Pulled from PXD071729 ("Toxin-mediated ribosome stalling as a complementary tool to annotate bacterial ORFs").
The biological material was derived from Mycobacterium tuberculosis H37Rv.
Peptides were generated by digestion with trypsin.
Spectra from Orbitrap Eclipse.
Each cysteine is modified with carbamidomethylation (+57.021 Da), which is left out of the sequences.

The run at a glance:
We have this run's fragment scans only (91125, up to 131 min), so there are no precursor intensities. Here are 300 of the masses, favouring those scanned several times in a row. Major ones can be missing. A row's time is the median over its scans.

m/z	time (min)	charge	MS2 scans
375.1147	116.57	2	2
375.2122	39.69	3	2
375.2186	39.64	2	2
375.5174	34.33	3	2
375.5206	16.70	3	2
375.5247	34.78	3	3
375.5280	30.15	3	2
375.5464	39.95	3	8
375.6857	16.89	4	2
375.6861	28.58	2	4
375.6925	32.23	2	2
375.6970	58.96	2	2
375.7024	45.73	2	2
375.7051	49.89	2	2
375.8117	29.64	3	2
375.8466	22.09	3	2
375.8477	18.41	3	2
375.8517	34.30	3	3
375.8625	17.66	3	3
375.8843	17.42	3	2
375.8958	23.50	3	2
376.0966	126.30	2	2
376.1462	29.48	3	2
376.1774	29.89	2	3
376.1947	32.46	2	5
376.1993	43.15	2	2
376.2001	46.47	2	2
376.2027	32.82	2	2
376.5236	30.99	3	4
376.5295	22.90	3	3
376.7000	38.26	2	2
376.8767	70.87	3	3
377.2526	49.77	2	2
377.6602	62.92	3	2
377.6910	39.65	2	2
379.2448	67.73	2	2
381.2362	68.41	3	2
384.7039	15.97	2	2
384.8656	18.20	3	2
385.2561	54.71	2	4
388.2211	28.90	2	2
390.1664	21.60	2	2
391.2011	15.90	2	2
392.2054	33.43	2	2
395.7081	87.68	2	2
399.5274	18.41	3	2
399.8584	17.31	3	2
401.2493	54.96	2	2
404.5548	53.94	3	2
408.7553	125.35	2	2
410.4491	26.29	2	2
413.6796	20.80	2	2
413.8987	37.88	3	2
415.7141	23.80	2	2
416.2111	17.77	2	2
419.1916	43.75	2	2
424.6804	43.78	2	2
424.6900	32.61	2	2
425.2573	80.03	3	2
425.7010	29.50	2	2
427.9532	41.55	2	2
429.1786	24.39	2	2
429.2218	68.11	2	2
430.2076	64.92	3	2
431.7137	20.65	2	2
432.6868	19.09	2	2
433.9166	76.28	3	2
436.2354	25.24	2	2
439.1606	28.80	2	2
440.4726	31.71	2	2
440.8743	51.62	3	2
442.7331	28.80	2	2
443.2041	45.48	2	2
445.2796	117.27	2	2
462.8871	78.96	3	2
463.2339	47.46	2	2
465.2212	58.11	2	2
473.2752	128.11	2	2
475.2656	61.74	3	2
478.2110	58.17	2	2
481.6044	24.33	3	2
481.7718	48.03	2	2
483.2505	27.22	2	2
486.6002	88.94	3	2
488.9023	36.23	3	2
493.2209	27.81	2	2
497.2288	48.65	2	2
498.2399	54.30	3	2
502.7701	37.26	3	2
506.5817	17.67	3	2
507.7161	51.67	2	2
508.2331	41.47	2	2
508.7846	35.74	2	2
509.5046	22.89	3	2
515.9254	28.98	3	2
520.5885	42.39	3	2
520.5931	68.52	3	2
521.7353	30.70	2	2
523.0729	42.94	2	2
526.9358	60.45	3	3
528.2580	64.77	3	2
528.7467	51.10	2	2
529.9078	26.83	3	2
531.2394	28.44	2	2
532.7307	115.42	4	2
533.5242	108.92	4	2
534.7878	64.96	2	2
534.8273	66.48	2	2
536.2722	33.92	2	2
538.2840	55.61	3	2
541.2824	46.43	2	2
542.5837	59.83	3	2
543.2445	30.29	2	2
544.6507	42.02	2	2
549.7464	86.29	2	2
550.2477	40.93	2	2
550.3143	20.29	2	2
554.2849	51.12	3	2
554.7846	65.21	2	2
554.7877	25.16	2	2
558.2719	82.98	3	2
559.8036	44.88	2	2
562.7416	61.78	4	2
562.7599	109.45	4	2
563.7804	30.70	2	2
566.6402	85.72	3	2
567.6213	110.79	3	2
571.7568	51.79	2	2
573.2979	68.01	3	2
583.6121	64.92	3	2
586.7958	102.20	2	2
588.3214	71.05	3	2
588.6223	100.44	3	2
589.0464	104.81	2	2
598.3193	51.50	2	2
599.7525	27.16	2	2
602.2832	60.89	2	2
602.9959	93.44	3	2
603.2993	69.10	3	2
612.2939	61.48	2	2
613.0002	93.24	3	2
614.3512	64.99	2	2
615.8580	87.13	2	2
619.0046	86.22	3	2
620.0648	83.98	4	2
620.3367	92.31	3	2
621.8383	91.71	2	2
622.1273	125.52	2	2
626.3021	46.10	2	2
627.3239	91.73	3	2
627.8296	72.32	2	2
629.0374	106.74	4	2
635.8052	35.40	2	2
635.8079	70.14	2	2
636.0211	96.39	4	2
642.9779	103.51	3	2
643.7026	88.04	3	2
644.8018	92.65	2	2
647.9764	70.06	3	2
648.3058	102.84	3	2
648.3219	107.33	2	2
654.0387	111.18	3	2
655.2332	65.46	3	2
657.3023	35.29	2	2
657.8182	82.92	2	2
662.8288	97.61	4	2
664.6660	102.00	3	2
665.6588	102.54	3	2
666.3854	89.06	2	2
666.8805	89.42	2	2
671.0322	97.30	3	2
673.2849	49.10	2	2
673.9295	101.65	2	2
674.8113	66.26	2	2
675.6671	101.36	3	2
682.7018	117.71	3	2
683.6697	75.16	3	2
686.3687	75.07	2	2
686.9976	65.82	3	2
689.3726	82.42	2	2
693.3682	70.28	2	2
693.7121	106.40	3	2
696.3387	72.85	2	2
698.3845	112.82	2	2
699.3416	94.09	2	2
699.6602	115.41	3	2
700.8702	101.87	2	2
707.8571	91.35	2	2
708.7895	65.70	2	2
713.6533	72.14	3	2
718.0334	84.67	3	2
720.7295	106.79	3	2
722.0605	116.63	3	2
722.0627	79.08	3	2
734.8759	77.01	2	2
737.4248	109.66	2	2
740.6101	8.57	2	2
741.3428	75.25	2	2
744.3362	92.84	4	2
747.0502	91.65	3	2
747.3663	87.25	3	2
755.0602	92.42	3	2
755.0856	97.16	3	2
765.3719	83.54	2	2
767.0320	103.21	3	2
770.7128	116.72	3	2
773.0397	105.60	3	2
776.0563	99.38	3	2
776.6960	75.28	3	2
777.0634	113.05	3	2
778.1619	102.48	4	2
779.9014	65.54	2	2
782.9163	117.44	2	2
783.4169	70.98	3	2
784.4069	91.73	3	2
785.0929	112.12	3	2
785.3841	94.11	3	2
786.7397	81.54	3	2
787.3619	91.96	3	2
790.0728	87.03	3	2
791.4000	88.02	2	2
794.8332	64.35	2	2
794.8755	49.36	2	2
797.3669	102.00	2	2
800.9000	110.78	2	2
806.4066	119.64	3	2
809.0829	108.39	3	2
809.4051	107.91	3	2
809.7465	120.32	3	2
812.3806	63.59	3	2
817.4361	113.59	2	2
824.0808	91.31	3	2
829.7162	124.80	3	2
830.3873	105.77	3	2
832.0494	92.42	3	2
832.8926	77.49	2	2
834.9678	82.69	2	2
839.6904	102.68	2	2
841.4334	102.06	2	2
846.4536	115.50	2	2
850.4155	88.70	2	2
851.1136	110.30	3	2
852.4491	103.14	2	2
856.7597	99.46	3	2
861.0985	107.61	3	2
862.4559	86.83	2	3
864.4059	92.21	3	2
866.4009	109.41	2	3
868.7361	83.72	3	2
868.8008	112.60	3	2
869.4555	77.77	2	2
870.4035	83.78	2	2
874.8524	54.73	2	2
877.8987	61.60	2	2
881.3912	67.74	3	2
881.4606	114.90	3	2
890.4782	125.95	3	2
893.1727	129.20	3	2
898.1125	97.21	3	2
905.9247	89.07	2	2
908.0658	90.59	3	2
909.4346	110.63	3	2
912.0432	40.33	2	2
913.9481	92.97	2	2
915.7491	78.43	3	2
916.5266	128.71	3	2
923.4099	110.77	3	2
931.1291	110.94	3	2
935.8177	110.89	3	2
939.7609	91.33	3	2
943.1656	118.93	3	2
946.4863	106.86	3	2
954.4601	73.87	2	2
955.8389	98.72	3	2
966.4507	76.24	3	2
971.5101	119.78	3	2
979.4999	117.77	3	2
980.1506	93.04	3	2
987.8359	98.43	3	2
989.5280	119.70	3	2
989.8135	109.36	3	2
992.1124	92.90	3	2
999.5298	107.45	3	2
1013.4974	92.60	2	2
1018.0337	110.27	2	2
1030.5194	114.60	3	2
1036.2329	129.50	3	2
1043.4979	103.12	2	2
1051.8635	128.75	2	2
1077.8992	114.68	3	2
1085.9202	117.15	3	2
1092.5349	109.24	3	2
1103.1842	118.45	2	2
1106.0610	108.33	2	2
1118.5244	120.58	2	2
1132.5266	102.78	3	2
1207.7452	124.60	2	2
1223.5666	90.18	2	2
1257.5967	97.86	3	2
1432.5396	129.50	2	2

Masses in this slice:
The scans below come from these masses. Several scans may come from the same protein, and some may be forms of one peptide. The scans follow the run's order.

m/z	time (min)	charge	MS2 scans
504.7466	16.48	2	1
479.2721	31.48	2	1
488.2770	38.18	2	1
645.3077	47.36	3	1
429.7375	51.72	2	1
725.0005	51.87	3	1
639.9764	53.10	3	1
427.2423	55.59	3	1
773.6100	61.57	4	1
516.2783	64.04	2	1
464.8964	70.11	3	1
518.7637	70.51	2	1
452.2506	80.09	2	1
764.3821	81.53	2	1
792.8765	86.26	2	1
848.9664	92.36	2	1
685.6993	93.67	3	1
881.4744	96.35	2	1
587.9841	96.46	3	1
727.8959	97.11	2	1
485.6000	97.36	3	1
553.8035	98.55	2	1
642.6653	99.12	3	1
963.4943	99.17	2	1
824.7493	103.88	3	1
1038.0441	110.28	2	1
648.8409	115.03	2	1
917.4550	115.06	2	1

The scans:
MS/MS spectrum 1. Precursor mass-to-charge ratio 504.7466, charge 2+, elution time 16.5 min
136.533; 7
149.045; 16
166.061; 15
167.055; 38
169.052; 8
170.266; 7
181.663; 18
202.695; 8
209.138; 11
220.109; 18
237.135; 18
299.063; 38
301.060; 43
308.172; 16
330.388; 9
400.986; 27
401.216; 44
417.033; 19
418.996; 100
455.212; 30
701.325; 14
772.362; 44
Identified fragments:
401.22  y3
701.33  y6
772.36  y7
455.21  y8^2
237.14  b2
308.17  b3
209.14  a2
Leading candidate: VHAANDPER - 99%
Protein: Flavin-dependent monooxygenase, oxygenase subunit HsaA (hsaA, P9WJA1)

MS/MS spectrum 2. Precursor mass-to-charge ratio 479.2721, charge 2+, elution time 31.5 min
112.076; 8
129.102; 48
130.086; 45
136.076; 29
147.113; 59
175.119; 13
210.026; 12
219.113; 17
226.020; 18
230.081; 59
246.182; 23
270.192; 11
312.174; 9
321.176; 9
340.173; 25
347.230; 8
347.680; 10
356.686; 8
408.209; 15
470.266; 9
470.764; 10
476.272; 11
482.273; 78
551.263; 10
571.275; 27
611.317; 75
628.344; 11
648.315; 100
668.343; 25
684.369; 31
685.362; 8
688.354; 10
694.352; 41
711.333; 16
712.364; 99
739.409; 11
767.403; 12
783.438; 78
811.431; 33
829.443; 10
Identified fragments:
147.11  y1
246.18  y2
347.23  y3
476.27  y4
688.35  y6
270.19  b2
482.27  b4
611.32  b5
712.36  b6
356.69  b6^2
811.43  b7
129.10  y1-18
130.09  y1-17
694.35  b6-18
347.68  b6-18^2
684.37  a6
783.44  a7
470.27  precursor-18^2
470.76  precursor-17^2
Leading candidate: RLPDETVK - 99%
Protein: Flavin-dependent monooxygenase, oxygenase subunit HsaA (hsaA, P9WJA1)

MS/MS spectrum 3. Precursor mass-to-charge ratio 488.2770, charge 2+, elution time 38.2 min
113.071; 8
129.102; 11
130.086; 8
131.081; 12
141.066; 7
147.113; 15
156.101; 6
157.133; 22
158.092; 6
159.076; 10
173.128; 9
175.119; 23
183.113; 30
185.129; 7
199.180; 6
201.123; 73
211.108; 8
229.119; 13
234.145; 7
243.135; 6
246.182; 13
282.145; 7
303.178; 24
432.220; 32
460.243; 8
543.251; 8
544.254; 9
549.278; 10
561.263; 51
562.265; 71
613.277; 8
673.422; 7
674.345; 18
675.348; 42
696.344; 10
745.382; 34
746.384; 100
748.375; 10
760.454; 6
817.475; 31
Identified fragments:
147.11  y1
246.18  y2
673.42  y6
760.45  y7
817.48  y8
159.08  b2
129.10  y1-18
130.09  y1-17
141.07  b2-18
131.08  a2
Leading candidate: GTGSNTLVVK - 90%
Protein: Flavin-dependent monooxygenase, oxygenase subunit HsaA (hsaA, P9WJA1)
Further peaks fit a co-eluting peptide: EVALEEGAR/2 at m/z 487.25, with y1 175.12, b2 229.12, y3 303.18, y4 432.22, y5 561.26, y6 674.35, y7 745.38

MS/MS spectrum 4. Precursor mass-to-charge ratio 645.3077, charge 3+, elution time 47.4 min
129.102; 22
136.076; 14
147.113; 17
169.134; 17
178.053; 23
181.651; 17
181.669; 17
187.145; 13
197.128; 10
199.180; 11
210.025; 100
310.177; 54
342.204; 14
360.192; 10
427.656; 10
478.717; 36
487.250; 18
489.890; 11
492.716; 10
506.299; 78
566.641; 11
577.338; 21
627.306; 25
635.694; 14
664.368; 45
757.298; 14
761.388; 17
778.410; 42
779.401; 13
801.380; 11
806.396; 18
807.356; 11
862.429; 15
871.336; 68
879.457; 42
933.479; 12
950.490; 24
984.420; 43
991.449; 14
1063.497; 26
Identified fragments:
147.11  y1
310.18  y2
506.30  y4
577.34  y5
664.37  y6
778.41  y7
879.46  y8
950.49  y9
757.30  b7
871.34  b9
984.42  b10
492.72  b10^2
129.10  y1-18
761.39  y7-17
862.43  y8-17
427.66  b9-17^2
169.13  PV-28 internal
197.13  PV internal
360.19  PVY internal
136.08  imm(Y)
Leading candidate: AM[+15.9949]NDHTAGGLATNSAPVYK - 99%
Protein: Flavin-dependent monooxygenase, oxygenase subunit HsaA (hsaA, P9WJA1)

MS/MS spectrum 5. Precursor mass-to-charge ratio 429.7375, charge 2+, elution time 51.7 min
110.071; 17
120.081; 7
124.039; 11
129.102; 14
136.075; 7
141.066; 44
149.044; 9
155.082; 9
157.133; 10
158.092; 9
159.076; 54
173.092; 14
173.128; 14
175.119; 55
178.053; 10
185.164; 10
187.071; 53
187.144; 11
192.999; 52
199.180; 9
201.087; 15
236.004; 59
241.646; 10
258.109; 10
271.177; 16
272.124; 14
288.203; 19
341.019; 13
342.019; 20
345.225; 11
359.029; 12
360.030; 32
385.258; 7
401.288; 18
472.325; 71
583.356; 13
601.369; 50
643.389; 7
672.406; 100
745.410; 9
Identified fragments:
175.12  y1
288.20  y2
401.29  y3
472.33  y4
601.37  y5
672.41  y6
187.07  b2
258.11  b3
158.09  y1-17
271.18  y2-17
583.36  y5-18
159.08  a2
173.09  EA-28 internal
201.09  EA internal
272.12  AEA internal
Leading candidate: GEAEALLR - 99%
Protein: Probable nonspecific lipid-transfer protein (Rv1627c, O06144)

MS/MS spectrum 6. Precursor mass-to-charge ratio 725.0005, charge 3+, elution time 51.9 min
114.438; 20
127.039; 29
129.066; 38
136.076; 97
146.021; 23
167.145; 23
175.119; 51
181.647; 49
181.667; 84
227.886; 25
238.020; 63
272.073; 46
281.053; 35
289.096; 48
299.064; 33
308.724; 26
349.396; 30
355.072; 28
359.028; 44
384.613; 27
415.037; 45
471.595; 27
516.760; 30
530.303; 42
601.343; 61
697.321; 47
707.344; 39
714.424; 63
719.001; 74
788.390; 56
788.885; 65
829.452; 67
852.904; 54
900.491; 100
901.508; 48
Identified fragments:
175.12  y1
530.30  y4
601.34  y5
714.42  y6
829.45  y7
900.49  y8
289.10  b2
788.39  y14-18^2
852.90  y15-17^2
272.07  b2-17
719.00  precursor-18^3
136.08  imm(Y)
788.89  y14-18^2 M+1
Leading candidate: QCYQQQADNHADIAQNLR - 90%
Protein: Uncharacterized protein Rv0027 (Rv0027, P9WM99)

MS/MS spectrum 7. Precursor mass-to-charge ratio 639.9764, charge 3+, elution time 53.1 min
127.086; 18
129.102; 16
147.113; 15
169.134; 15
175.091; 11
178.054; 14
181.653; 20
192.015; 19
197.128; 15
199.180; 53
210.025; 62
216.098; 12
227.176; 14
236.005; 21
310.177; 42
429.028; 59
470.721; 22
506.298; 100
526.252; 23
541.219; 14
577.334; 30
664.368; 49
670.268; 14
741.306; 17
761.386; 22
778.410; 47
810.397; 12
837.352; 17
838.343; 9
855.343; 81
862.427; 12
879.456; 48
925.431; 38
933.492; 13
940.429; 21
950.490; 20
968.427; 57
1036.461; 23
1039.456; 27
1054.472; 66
Against scan 4, this peptide measures about 15.99 Da lighter. The peaks in common include that scan's y1, y2, y4, y5, y6, y7, y8 and y9. Shifted by that mass: that scan's b7 to 741.31, b9 to 855.34, b10 to 968.43.
Identified fragments:
147.11  y1
310.18  y2
506.30  y4
577.33  y5
664.37  y6
778.41  y7
879.46  y8
950.49  y9
670.27  b6
741.31  b7
855.34  b9
968.43  b10
1039.46  b11
129.10  y1-18
761.39  y7-17
862.43  y8-17
175.09  a2
940.43  a10
169.13  PV-28 internal
197.13  PV internal
216.10  TN internal
Leading candidate: AMNDHTAGGLATNSAPVYK - 99%
Protein: Flavin-dependent monooxygenase, oxygenase subunit HsaA (hsaA, P9WJA1)

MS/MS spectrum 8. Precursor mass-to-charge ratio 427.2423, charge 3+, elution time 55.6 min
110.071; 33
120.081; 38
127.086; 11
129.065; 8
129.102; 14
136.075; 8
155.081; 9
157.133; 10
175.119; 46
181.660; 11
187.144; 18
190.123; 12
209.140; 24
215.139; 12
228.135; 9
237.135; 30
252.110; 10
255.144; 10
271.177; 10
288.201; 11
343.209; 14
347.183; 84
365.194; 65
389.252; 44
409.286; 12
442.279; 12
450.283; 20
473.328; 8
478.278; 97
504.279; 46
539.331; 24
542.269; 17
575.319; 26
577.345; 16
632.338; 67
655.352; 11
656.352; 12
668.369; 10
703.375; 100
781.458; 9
Identified fragments:
175.12  y1
288.20  y2
389.25  y3
504.28  y4
575.32  y5
632.34  y6
703.38  y7
237.14  b2
365.19  b3
478.28  b4
577.35  b5
271.18  y2-17
347.18  b3-18
209.14  a2
450.28  a4
129.07  AG internal
187.14  TI-28 internal
215.14  TI internal
228.14  VQ internal
110.07  imm(H)
Leading candidate: HVQLVAGADTIR - 99%
Protein: Probable nonspecific lipid-transfer protein (Rv1627c, O06144)

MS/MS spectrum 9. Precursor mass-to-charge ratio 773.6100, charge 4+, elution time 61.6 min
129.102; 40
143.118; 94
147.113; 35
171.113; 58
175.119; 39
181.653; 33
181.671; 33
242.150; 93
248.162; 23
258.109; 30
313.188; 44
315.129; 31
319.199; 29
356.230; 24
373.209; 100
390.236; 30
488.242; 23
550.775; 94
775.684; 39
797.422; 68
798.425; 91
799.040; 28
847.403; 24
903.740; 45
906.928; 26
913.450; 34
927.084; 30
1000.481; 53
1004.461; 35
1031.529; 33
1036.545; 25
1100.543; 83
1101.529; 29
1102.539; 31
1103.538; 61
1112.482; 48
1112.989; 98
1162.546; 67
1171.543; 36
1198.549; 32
Identified fragments:
147.11  y1
373.21  y3
488.24  y4
847.40  y7
1031.53  y9
1162.55  y10
906.93  y17^2
1112.48  y21^2
927.08  y28^3
171.11  b2
242.15  b3
313.19  b4
129.10  y1-18
143.12  a2
258.11  AAD internal
315.13  AADG internal
1112.99  y21^2 M+1
Leading candidate: GLAAAADGAAVGCGHAGDGNVHMAIACKDPEK - 90%
Protein: Uncharacterized FAD-linked oxidoreductase Rv2280 (Rv2280, P9WIT1)

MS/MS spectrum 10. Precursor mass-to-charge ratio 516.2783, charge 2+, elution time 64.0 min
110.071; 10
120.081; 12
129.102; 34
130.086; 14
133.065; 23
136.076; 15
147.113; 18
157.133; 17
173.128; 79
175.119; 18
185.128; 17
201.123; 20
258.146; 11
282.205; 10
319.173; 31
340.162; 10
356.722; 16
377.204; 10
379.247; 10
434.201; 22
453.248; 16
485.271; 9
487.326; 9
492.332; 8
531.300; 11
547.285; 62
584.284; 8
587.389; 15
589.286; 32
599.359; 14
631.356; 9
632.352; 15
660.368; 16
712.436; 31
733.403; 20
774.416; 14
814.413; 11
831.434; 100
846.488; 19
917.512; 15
Identified fragments:
175.12  y1
319.17  y3
434.20  y4
547.29  y5
660.37  y6
774.42  y7
831.43  y8
201.12  b2
258.15  b3
485.27  b5
814.41  y8-17
173.13  a2
Leading candidate: SLGNIIDGSR - 99%
Protein: Uncharacterized protein Rv0027 (Rv0027, P9WM99)
Further peaks fit a co-eluting peptide: LKHLVDEPQNLIK/3 at m/z 516.30, with y1 147.11, b3 379.25, y4 487.33, b4 492.33, y6 712.44

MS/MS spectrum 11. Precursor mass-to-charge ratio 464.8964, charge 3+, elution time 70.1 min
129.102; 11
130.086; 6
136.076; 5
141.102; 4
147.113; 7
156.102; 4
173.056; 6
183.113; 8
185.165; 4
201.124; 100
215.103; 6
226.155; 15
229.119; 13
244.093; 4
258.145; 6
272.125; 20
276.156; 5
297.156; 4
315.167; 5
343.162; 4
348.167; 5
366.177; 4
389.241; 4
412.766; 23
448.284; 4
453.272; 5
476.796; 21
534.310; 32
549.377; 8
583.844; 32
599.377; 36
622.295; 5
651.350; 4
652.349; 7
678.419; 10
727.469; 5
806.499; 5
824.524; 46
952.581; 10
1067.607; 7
Identified fragments:
622.30  y5
348.17  y2-17
Leading candidate: IAEAASDIDAAW[+3.9949]R - 40%; else anything else - 60%
Protein: Flavin-dependent monooxygenase, oxygenase subunit HsaA (hsaA, P9WJA1), if the peptide is right

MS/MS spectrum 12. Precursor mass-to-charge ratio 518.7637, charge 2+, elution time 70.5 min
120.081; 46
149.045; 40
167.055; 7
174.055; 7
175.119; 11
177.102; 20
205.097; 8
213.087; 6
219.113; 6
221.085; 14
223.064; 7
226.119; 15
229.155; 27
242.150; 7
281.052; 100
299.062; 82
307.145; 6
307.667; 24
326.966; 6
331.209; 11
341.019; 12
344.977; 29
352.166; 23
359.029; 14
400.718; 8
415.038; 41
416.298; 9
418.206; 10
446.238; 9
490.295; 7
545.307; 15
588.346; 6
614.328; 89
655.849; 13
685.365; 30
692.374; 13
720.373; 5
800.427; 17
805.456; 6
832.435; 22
Identified fragments:
175.12  y1
418.21  y4
614.33  y6
307.67  y6^2
685.37  y7
832.44  y8
205.10  b2
352.17  b3
177.10  a2
120.08  imm(F)
Leading candidate: GFFAPVGGER - 99%
Protein: Probable nonspecific lipid-transfer protein (Rv1627c, O06144)

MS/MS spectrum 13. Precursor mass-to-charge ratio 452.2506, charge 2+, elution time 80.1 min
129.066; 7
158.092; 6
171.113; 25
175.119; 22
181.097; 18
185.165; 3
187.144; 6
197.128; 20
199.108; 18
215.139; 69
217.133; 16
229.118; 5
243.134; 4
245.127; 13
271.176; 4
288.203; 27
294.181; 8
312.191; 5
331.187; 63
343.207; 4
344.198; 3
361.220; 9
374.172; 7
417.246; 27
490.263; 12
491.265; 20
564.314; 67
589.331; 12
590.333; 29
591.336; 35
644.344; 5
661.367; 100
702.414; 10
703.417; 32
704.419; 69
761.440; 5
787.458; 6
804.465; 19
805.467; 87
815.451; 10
Identified fragments:
175.12  y1
288.20  y2
417.25  y3
564.31  y4
661.37  y5
331.19  y5^2
243.13  b2
158.09  y1-17
271.18  y2-17
644.34  y5-17
215.14  a2
312.19  a3
217.13  PF-28 internal
245.13  PF internal
374.17  PFE internal
Leading candidate: EIPFELR - 99%
Protein: Flavin-dependent monooxygenase, oxygenase subunit HsaA (hsaA, P9WJA1)

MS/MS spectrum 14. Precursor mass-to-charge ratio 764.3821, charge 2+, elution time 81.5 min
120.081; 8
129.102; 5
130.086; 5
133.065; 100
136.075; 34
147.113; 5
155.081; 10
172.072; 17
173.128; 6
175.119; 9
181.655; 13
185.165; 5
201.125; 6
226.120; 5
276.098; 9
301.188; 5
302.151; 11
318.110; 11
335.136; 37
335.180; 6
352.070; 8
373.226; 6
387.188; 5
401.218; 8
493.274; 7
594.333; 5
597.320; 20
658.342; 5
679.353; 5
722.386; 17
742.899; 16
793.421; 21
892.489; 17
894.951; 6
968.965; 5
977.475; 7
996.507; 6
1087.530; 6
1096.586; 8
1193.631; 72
Identified fragments:
147.11  y1
493.27  y4
722.39  y7
793.42  y8
892.49  y9
1096.59  y11
1193.63  y12
597.32  y12^2
172.07  b2
335.14  b3
129.10  y1-18
130.09  y1-17
318.11  b3-17
155.08  PG internal
302.15  PGF internal
401.22  PGFV internal
120.08  imm(F)
136.08  imm(Y)
Leading candidate: NGYPGFVAGATFAQK - 99%
Protein: Probable nonspecific lipid-transfer protein (Rv1627c, O06144)

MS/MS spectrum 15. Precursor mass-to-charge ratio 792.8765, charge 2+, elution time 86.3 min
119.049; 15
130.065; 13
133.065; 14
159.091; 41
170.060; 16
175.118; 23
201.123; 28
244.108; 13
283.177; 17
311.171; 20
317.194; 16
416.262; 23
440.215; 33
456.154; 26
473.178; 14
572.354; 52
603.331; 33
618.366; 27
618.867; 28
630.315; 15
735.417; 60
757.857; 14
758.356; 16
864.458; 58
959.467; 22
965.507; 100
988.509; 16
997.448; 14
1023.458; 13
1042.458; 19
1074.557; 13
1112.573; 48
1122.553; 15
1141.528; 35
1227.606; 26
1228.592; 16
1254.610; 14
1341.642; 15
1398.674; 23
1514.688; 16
Identified fragments:
175.12  y1
317.19  y3
416.26  y4
572.35  y6
735.42  y7
864.46  y8
965.51  y9
1112.57  y10
1227.61  y11
1341.64  y12
1398.67  y13
244.11  b2
473.18  b4
456.15  b4-17
159.09  imm(W)
Leading candidate: WGNDFTEYGVVAAR - 99%
Protein: Probable nonspecific lipid-transfer protein (Rv1627c, O06144)
Further peaks fit a co-eluting peptide: GISNFHSPSDVIVDASM[+15.9949]PAM[+15.9949]IR/3 at m/z 792.72, with y5 603.33, y9 1023.46, b10 1042.46, b11 1141.53, b12 1254.61

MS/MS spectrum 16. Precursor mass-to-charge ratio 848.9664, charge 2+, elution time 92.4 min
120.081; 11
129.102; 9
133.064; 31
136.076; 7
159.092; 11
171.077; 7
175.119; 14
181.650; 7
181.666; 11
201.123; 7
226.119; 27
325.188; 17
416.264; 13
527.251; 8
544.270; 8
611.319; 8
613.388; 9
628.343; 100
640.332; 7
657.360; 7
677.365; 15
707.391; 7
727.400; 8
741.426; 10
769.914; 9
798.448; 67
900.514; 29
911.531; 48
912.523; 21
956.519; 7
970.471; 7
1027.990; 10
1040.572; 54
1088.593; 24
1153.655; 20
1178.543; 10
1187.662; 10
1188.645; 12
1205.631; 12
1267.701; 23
Identified fragments:
175.12  y1
416.26  y3
628.34  y5
741.43  y6
798.45  y7
911.53  y8
1040.57  y9
1153.66  y10
1267.70  y11
201.12  b2
544.27  b5
657.36  b6
611.32  y5-17
527.25  b5-17
640.33  b6-17
Leading candidate: ISTQNLELGIPDQIR - 99%
Protein: Uncharacterized FAD-linked oxidoreductase Rv2280 (Rv2280, P9WIT1)

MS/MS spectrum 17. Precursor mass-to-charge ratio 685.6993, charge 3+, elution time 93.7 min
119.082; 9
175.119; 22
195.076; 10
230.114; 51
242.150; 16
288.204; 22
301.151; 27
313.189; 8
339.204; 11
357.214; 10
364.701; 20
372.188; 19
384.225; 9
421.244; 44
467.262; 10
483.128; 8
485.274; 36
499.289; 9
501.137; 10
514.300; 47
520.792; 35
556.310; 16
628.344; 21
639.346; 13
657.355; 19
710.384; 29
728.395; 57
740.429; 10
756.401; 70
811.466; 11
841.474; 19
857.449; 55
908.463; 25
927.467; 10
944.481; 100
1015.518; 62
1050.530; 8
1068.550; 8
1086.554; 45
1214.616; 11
Identified fragments: none made
Leading candidate: none found

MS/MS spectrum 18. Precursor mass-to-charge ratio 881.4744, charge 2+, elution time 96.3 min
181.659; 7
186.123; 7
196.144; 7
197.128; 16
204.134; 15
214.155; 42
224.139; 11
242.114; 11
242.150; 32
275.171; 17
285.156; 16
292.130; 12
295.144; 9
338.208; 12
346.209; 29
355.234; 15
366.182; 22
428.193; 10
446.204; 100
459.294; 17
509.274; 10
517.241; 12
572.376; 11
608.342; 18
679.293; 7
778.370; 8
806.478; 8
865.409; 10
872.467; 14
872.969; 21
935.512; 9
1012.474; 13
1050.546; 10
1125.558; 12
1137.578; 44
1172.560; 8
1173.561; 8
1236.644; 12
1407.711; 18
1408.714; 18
Identified fragments:
204.13  y2
275.17  y3
346.21  y4
459.29  y5
572.38  y6
806.48  y8
935.51  y9
1050.55  y10
1137.58  y11
1236.64  y12
1407.71  y14
242.15  b2
355.23  b3
186.12  y2-18
224.14  b2-18
338.21  b3-17
509.27  b5-17
608.34  b6-17
1172.56  b11-18
214.16  a2
872.47  precursor-18^2
285.16  IGN internal
872.97  precursor-18^2 M+1
1173.56  b11-18 M+1
1408.71  y14 M+1
Leading candidate: QLIGNVSDEYALLAAGK - 99%
Protein: Flavin-dependent monooxygenase, oxygenase subunit HsaA (hsaA, P9WJA1)
Further peaks fit a co-eluting peptide: NDDMYLFSPYDVER/2 at m/z 882.38, with y6 778.37, y7 865.41, y8 1012.47, y9 1125.56

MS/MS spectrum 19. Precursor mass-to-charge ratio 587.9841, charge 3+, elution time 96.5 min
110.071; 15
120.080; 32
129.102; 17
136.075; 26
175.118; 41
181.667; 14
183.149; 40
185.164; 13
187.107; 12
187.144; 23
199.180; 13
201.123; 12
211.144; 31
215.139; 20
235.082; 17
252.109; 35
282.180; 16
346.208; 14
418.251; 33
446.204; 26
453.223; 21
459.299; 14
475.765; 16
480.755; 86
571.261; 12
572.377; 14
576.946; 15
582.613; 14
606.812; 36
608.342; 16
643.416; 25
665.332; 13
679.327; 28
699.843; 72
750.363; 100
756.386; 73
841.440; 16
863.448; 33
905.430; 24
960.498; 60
The same neutral mass as scan 18, in a different charge state and at about the same time. Shared peaks include scan 18's y4, y5 and y6.
Identified fragments:
346.21  y4
459.30  y5
572.38  y6
643.42  y7
129.10  y1-18
187.11  y2-17
608.34  b6-17
136.08  imm(Y)
Leading candidate: QLIGNVSDEYALLAAGK - 90%
Protein: Flavin-dependent monooxygenase, oxygenase subunit HsaA (hsaA, P9WJA1)
Further peaks fit a co-eluting peptide: LTPLAMEMLR/2 at m/z 587.82, with y1 175.12, b2 215.14, y5 679.33, y6 750.36, y7 863.45, y8 960.50

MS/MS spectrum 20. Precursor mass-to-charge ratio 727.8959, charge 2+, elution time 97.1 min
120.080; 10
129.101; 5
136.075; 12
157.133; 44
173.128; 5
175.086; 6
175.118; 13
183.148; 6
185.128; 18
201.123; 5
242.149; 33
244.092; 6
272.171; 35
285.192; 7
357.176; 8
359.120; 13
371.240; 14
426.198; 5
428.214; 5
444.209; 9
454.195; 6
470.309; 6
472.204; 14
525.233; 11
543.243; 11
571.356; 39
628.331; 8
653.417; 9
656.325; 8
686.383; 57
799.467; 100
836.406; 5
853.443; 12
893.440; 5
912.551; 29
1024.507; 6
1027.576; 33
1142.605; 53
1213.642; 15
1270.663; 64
Identified fragments:
175.12  y1
272.17  y2
371.24  y3
470.31  y4
571.36  y5
686.38  y6
799.47  y7
912.55  y8
1027.58  y9
1142.61  y10
1213.64  y11
1270.66  y12
185.13  b2
242.15  b3
428.21  b5
543.24  b6
656.33  b7
525.23  b6-18
157.13  a2
628.33  a7
173.13  TV-28 internal
201.12  TV internal
244.09  GAD internal
357.18  LGAD internal
359.12  GADD internal
Leading candidate: ALGADDIIDTVVPR - 99%
Protein: Uncharacterized FAD-linked oxidoreductase Rv2280 (Rv2280, P9WIT1)

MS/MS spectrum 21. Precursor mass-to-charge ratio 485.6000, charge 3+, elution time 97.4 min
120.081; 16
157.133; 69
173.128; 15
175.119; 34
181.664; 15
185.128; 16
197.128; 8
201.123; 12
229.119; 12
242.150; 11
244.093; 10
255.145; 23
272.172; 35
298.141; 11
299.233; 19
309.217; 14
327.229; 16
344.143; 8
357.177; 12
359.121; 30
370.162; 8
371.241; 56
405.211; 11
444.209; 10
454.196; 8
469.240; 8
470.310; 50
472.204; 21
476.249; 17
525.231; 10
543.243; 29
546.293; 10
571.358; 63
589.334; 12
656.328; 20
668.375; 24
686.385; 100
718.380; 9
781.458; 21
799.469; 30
The same neutral mass as scan 20, at another charge and at about the same time. Shared peaks include scan 20's b7, y1, y2, y3, y4, y5, y6 and y7.
Identified fragments:
175.12  y1
272.17  y2
371.24  y3
470.31  y4
571.36  y5
686.39  y6
799.47  y7
185.13  b2
242.15  b3
543.24  b6
656.33  b7
255.15  y2-17
668.38  y6-18
781.46  y7-18
525.23  b6-18
157.13  a2
173.13  TV-28 internal
197.13  VP internal
201.12  TV internal
229.12  DI internal
244.09  GAD internal
344.14  DDI internal
357.18  LGAD internal
359.12  GADD internal
Leading candidate: ALGADDIIDTVVPR - 99%
Protein: Uncharacterized FAD-linked oxidoreductase Rv2280 (Rv2280, P9WIT1)

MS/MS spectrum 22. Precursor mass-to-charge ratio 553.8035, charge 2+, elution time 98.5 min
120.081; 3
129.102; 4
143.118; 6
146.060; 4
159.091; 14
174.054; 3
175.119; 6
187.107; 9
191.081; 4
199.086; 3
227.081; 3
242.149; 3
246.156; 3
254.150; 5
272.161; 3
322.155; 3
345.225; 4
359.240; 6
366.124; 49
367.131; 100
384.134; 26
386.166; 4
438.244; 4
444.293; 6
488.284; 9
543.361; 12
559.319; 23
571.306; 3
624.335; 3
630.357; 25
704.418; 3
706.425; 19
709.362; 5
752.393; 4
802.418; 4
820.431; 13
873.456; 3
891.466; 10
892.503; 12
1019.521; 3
Identified fragments:
175.12  y1
345.23  y3
444.29  y4
543.36  y5
706.43  y6
892.50  y7
438.24  y7-17^2
187.11  a2
159.09  imm(W)
Leading candidate: DVWYVVGLR - 99%
Protein: Flavin-dependent monooxygenase, oxygenase subunit HsaA (hsaA, P9WJA1)

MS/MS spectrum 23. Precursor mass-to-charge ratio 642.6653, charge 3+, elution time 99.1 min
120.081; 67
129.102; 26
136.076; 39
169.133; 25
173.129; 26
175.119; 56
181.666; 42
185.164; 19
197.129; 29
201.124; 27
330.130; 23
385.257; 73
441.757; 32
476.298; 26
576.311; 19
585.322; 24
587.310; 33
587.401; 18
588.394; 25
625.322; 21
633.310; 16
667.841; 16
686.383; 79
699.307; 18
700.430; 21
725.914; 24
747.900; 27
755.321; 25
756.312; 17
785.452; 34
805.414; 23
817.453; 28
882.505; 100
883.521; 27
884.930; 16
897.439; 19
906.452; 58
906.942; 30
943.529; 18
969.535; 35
Identified fragments:
175.12  y1
385.26  y3
587.31  y5
686.38  y6
785.45  y7
882.51  y8
441.76  y8^2
969.54  y9
755.32  b7-18
756.31  b7-17
330.13  DDV internal
Leading candidate: ENSIDDVLASPVVSDPLR - 90%
Protein: Probable nonspecific lipid-transfer protein (Rv1627c, O06144)

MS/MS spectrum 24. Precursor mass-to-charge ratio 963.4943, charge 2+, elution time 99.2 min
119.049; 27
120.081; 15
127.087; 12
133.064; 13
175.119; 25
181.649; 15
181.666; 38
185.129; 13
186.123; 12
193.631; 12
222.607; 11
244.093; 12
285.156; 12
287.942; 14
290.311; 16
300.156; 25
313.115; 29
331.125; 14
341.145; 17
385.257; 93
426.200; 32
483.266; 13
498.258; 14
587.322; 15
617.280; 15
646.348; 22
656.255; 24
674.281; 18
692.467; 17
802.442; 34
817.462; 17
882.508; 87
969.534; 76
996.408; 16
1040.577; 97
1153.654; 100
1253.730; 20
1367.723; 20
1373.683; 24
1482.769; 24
Same neutral mass as scan 23, at another charge and at about the same time. The peaks in common include scan 23's y1, y3, y5, y8 and y9.
Identified fragments:
175.12  y1
385.26  y3
587.32  y5
882.51  y8
969.53  y9
1040.58  y10
1153.65  y11
1482.77  y14
244.09  b2
331.13  b3
313.12  b3-18
426.20  b4-18
656.26  b6-18
185.13  LA internal
498.26  PVVSD internal
Leading candidate: ENSIDDVLASPVVSDPLR - 99%
Protein: Probable nonspecific lipid-transfer protein (Rv1627c, O06144)

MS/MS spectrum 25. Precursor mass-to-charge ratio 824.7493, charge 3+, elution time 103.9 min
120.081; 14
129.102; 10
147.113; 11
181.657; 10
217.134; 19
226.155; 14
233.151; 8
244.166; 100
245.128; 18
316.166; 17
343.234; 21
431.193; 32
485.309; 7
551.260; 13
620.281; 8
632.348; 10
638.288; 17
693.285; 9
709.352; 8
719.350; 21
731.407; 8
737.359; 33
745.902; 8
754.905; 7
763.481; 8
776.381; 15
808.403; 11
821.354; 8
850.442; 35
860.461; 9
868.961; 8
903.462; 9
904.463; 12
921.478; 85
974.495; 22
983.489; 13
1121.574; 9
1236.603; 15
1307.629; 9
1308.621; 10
Identified fragments:
147.11  y1
244.17  y2
343.23  y3
485.31  y5
632.35  y6
731.41  y7
974.50  y9
1121.57  y10
1236.60  y11
1307.63  y12
776.38  y14^2
551.26  b5
638.29  b6
737.36  b7
850.44  b8
921.48  b9
129.10  y1-18
226.16  y2-18
620.28  b6-18
719.35  b7-18
903.46  b9-18
904.46  b9-17
217.13  PF-28 internal
245.13  PF internal
316.17  APF internal
431.19  PFAD internal
693.29  PFADFD internal
120.08  imm(F)
Leading candidate: LDHNASVLAPFADFDQVM[+15.9949]AAVPK - 99%
Protein: Uncharacterized FAD-linked oxidoreductase Rv2280 (Rv2280, P9WIT1)

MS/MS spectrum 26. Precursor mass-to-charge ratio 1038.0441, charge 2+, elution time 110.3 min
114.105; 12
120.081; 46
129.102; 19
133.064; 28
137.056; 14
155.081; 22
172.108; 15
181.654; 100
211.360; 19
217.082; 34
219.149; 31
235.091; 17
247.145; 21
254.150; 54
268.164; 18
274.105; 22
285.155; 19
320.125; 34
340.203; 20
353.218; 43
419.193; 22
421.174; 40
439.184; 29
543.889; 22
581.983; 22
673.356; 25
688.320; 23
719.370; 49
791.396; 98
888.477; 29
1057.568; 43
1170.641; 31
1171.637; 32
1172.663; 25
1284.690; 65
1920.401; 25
Identified fragments:
235.09  y2
439.18  y4
791.40  y8
719.37  b6
1057.57  b10
1170.64  b11
1284.69  b12
217.08  y2-18
274.11  y3-18
421.17  y4-18
353.22  b3-17
155.08  PG internal
219.15  VF-28 internal
247.15  VF internal
254.15  PGV internal
320.13  FGD internal
419.19  VFGD internal
120.08  imm(F)
1171.64  b11 M+1
Leading candidate: IKQSFDPAGILNPGVVFGDT - 90%
Protein: Uncharacterized FAD-linked oxidoreductase Rv2280 (Rv2280, P9WIT1)

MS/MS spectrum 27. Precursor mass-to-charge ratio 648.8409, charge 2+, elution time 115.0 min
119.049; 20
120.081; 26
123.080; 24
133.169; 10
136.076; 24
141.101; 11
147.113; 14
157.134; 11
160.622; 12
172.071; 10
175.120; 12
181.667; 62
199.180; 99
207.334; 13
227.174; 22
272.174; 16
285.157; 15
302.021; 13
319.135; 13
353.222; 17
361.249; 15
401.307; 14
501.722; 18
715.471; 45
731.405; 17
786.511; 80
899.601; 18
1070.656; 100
Identified fragments: none made
Leading candidate: no confident match

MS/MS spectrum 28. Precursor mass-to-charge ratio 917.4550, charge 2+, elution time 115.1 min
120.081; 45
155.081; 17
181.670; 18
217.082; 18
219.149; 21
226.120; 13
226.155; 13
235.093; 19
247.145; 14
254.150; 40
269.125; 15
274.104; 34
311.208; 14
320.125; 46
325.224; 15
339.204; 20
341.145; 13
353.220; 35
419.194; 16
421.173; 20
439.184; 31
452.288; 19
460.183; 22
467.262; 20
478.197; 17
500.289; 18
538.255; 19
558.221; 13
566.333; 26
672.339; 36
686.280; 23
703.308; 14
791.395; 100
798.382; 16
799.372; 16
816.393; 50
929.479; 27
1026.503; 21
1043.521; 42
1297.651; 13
Compared with scan 26, the neutral mass is about 241.18 Da lighter. Shared peaks include scan 26's y2, y4 and y8. Moved by the same mass: that scan's b6 to 478.20 (b4 here), b10 to 816.39 (b8 here), b11 to 929.48 (b9 here), b12 to 1043.52 (b10 here).
Identified fragments:
235.09  y2
439.18  y4
538.26  y5
791.40  y8
478.20  b4
703.31  b7
816.39  b8
929.48  b9
1043.52  b10
217.08  y2-18
274.10  y3-18
421.17  y4-18
460.18  b4-18
558.22  b5-17
686.28  b7-17
798.38  b8-18
799.37  b8-17
1026.50  b10-17
155.08  PG internal
219.15  VF-28 internal
226.12  PAG internal
247.15  VF internal
254.15  PGV internal
269.13  NPG internal
320.13  FGD internal
339.20  PAGI internal
341.15  DPAG internal
353.22  PGVV internal
419.19  VFGD internal
452.29  PAGIL internal
500.29  PGVVF internal
566.33  PAGILN internal
120.08  imm(F)
Leading candidate: QSFDPAGILNPGVVFGDT - 90%
Protein: Uncharacterized FAD-linked oxidoreductase Rv2280 (Rv2280, P9WIT1)

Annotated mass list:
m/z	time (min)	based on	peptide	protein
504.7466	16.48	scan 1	VHAANDPER	hsaA
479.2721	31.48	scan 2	RLPDETVK	hsaA
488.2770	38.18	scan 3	GTGSNTLVVK	hsaA
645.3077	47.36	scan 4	AM[+15.9949]NDHTAGGLATNSAPVYK	hsaA
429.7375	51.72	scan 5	GEAEALLR	Probable nonspecific lipid-transfer protein (O06144)
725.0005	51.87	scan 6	QCYQQQADNHADIAQNLR	Rv0027
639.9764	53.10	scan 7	AMNDHTAGGLATNSAPVYK	hsaA
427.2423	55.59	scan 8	HVQLVAGADTIR	Probable nonspecific lipid-transfer protein (O06144)
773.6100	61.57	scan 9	GLAAAADGAAVGCGHAGDGNVHMAIACKDPEK	Rv2280
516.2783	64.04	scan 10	SLGNIIDGSR	Rv0027
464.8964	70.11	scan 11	IAEAASDIDAAW[+3.9949]R (only a guess)	hsaA, if the peptide is right
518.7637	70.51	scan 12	GFFAPVGGER	Probable nonspecific lipid-transfer protein (O06144)
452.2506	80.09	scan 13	EIPFELR	hsaA
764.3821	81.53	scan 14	NGYPGFVAGATFAQK	Probable nonspecific lipid-transfer protein (O06144)
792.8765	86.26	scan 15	WGNDFTEYGVVAAR	Probable nonspecific lipid-transfer protein (O06144)
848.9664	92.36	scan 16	ISTQNLELGIPDQIR	Rv2280
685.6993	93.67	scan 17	no label	-
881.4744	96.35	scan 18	QLIGNVSDEYALLAAGK	hsaA
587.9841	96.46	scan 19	QLIGNVSDEYALLAAGK	hsaA
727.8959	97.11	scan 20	ALGADDIIDTVVPR	Rv2280
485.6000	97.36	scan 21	ALGADDIIDTVVPR	Rv2280
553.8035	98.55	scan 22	DVWYVVGLR	hsaA
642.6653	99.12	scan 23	ENSIDDVLASPVVSDPLR	Probable nonspecific lipid-transfer protein (O06144)
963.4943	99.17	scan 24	ENSIDDVLASPVVSDPLR	Probable nonspecific lipid-transfer protein (O06144)
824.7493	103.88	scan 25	LDHNASVLAPFADFDQVM[+15.9949]AAVPK	Rv2280
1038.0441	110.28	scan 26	IKQSFDPAGILNPGVVFGDT	Rv2280
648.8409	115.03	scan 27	no label	-
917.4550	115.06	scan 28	QSFDPAGILNPGVVFGDT	Rv2280

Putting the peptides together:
- Scans 1, 2, 3, 4, 7, 13, 18, 19 and 22: 7 peptides of Flavin-dependent monooxygenase, oxygenase subunit HsaA (hsaA, P9WJA1). These scans cover residues 35-42, 180-198, 212-230, 296-319 and 367-375 of its 394 residues. Scan 11 may belong here too.
- Scans 5, 8, 12, 14, 15, 23 and 24: 6 peptides of Probable nonspecific lipid-transfer protein (Rv1627c, O06144). These scans cover residues 22-35, 47-73, 121-130, 190-207 and 322-329 of its 402 residues.
- Scans 6 and 10: 2 peptides of Uncharacterized protein Rv0027 (Rv0027, P9WM99). These scans cover residues 63-80 and 96-105 of its 105 residues.
- Scans 9, 16, 20, 21, 25, 26 and 28: 6 peptides of Uncharacterized FAD-linked oxidoreductase Rv2280 (Rv2280, P9WIT1). These scans cover residues 215-237, 260-274, 336-349, 361-392 and 440-459 of its 459 residues.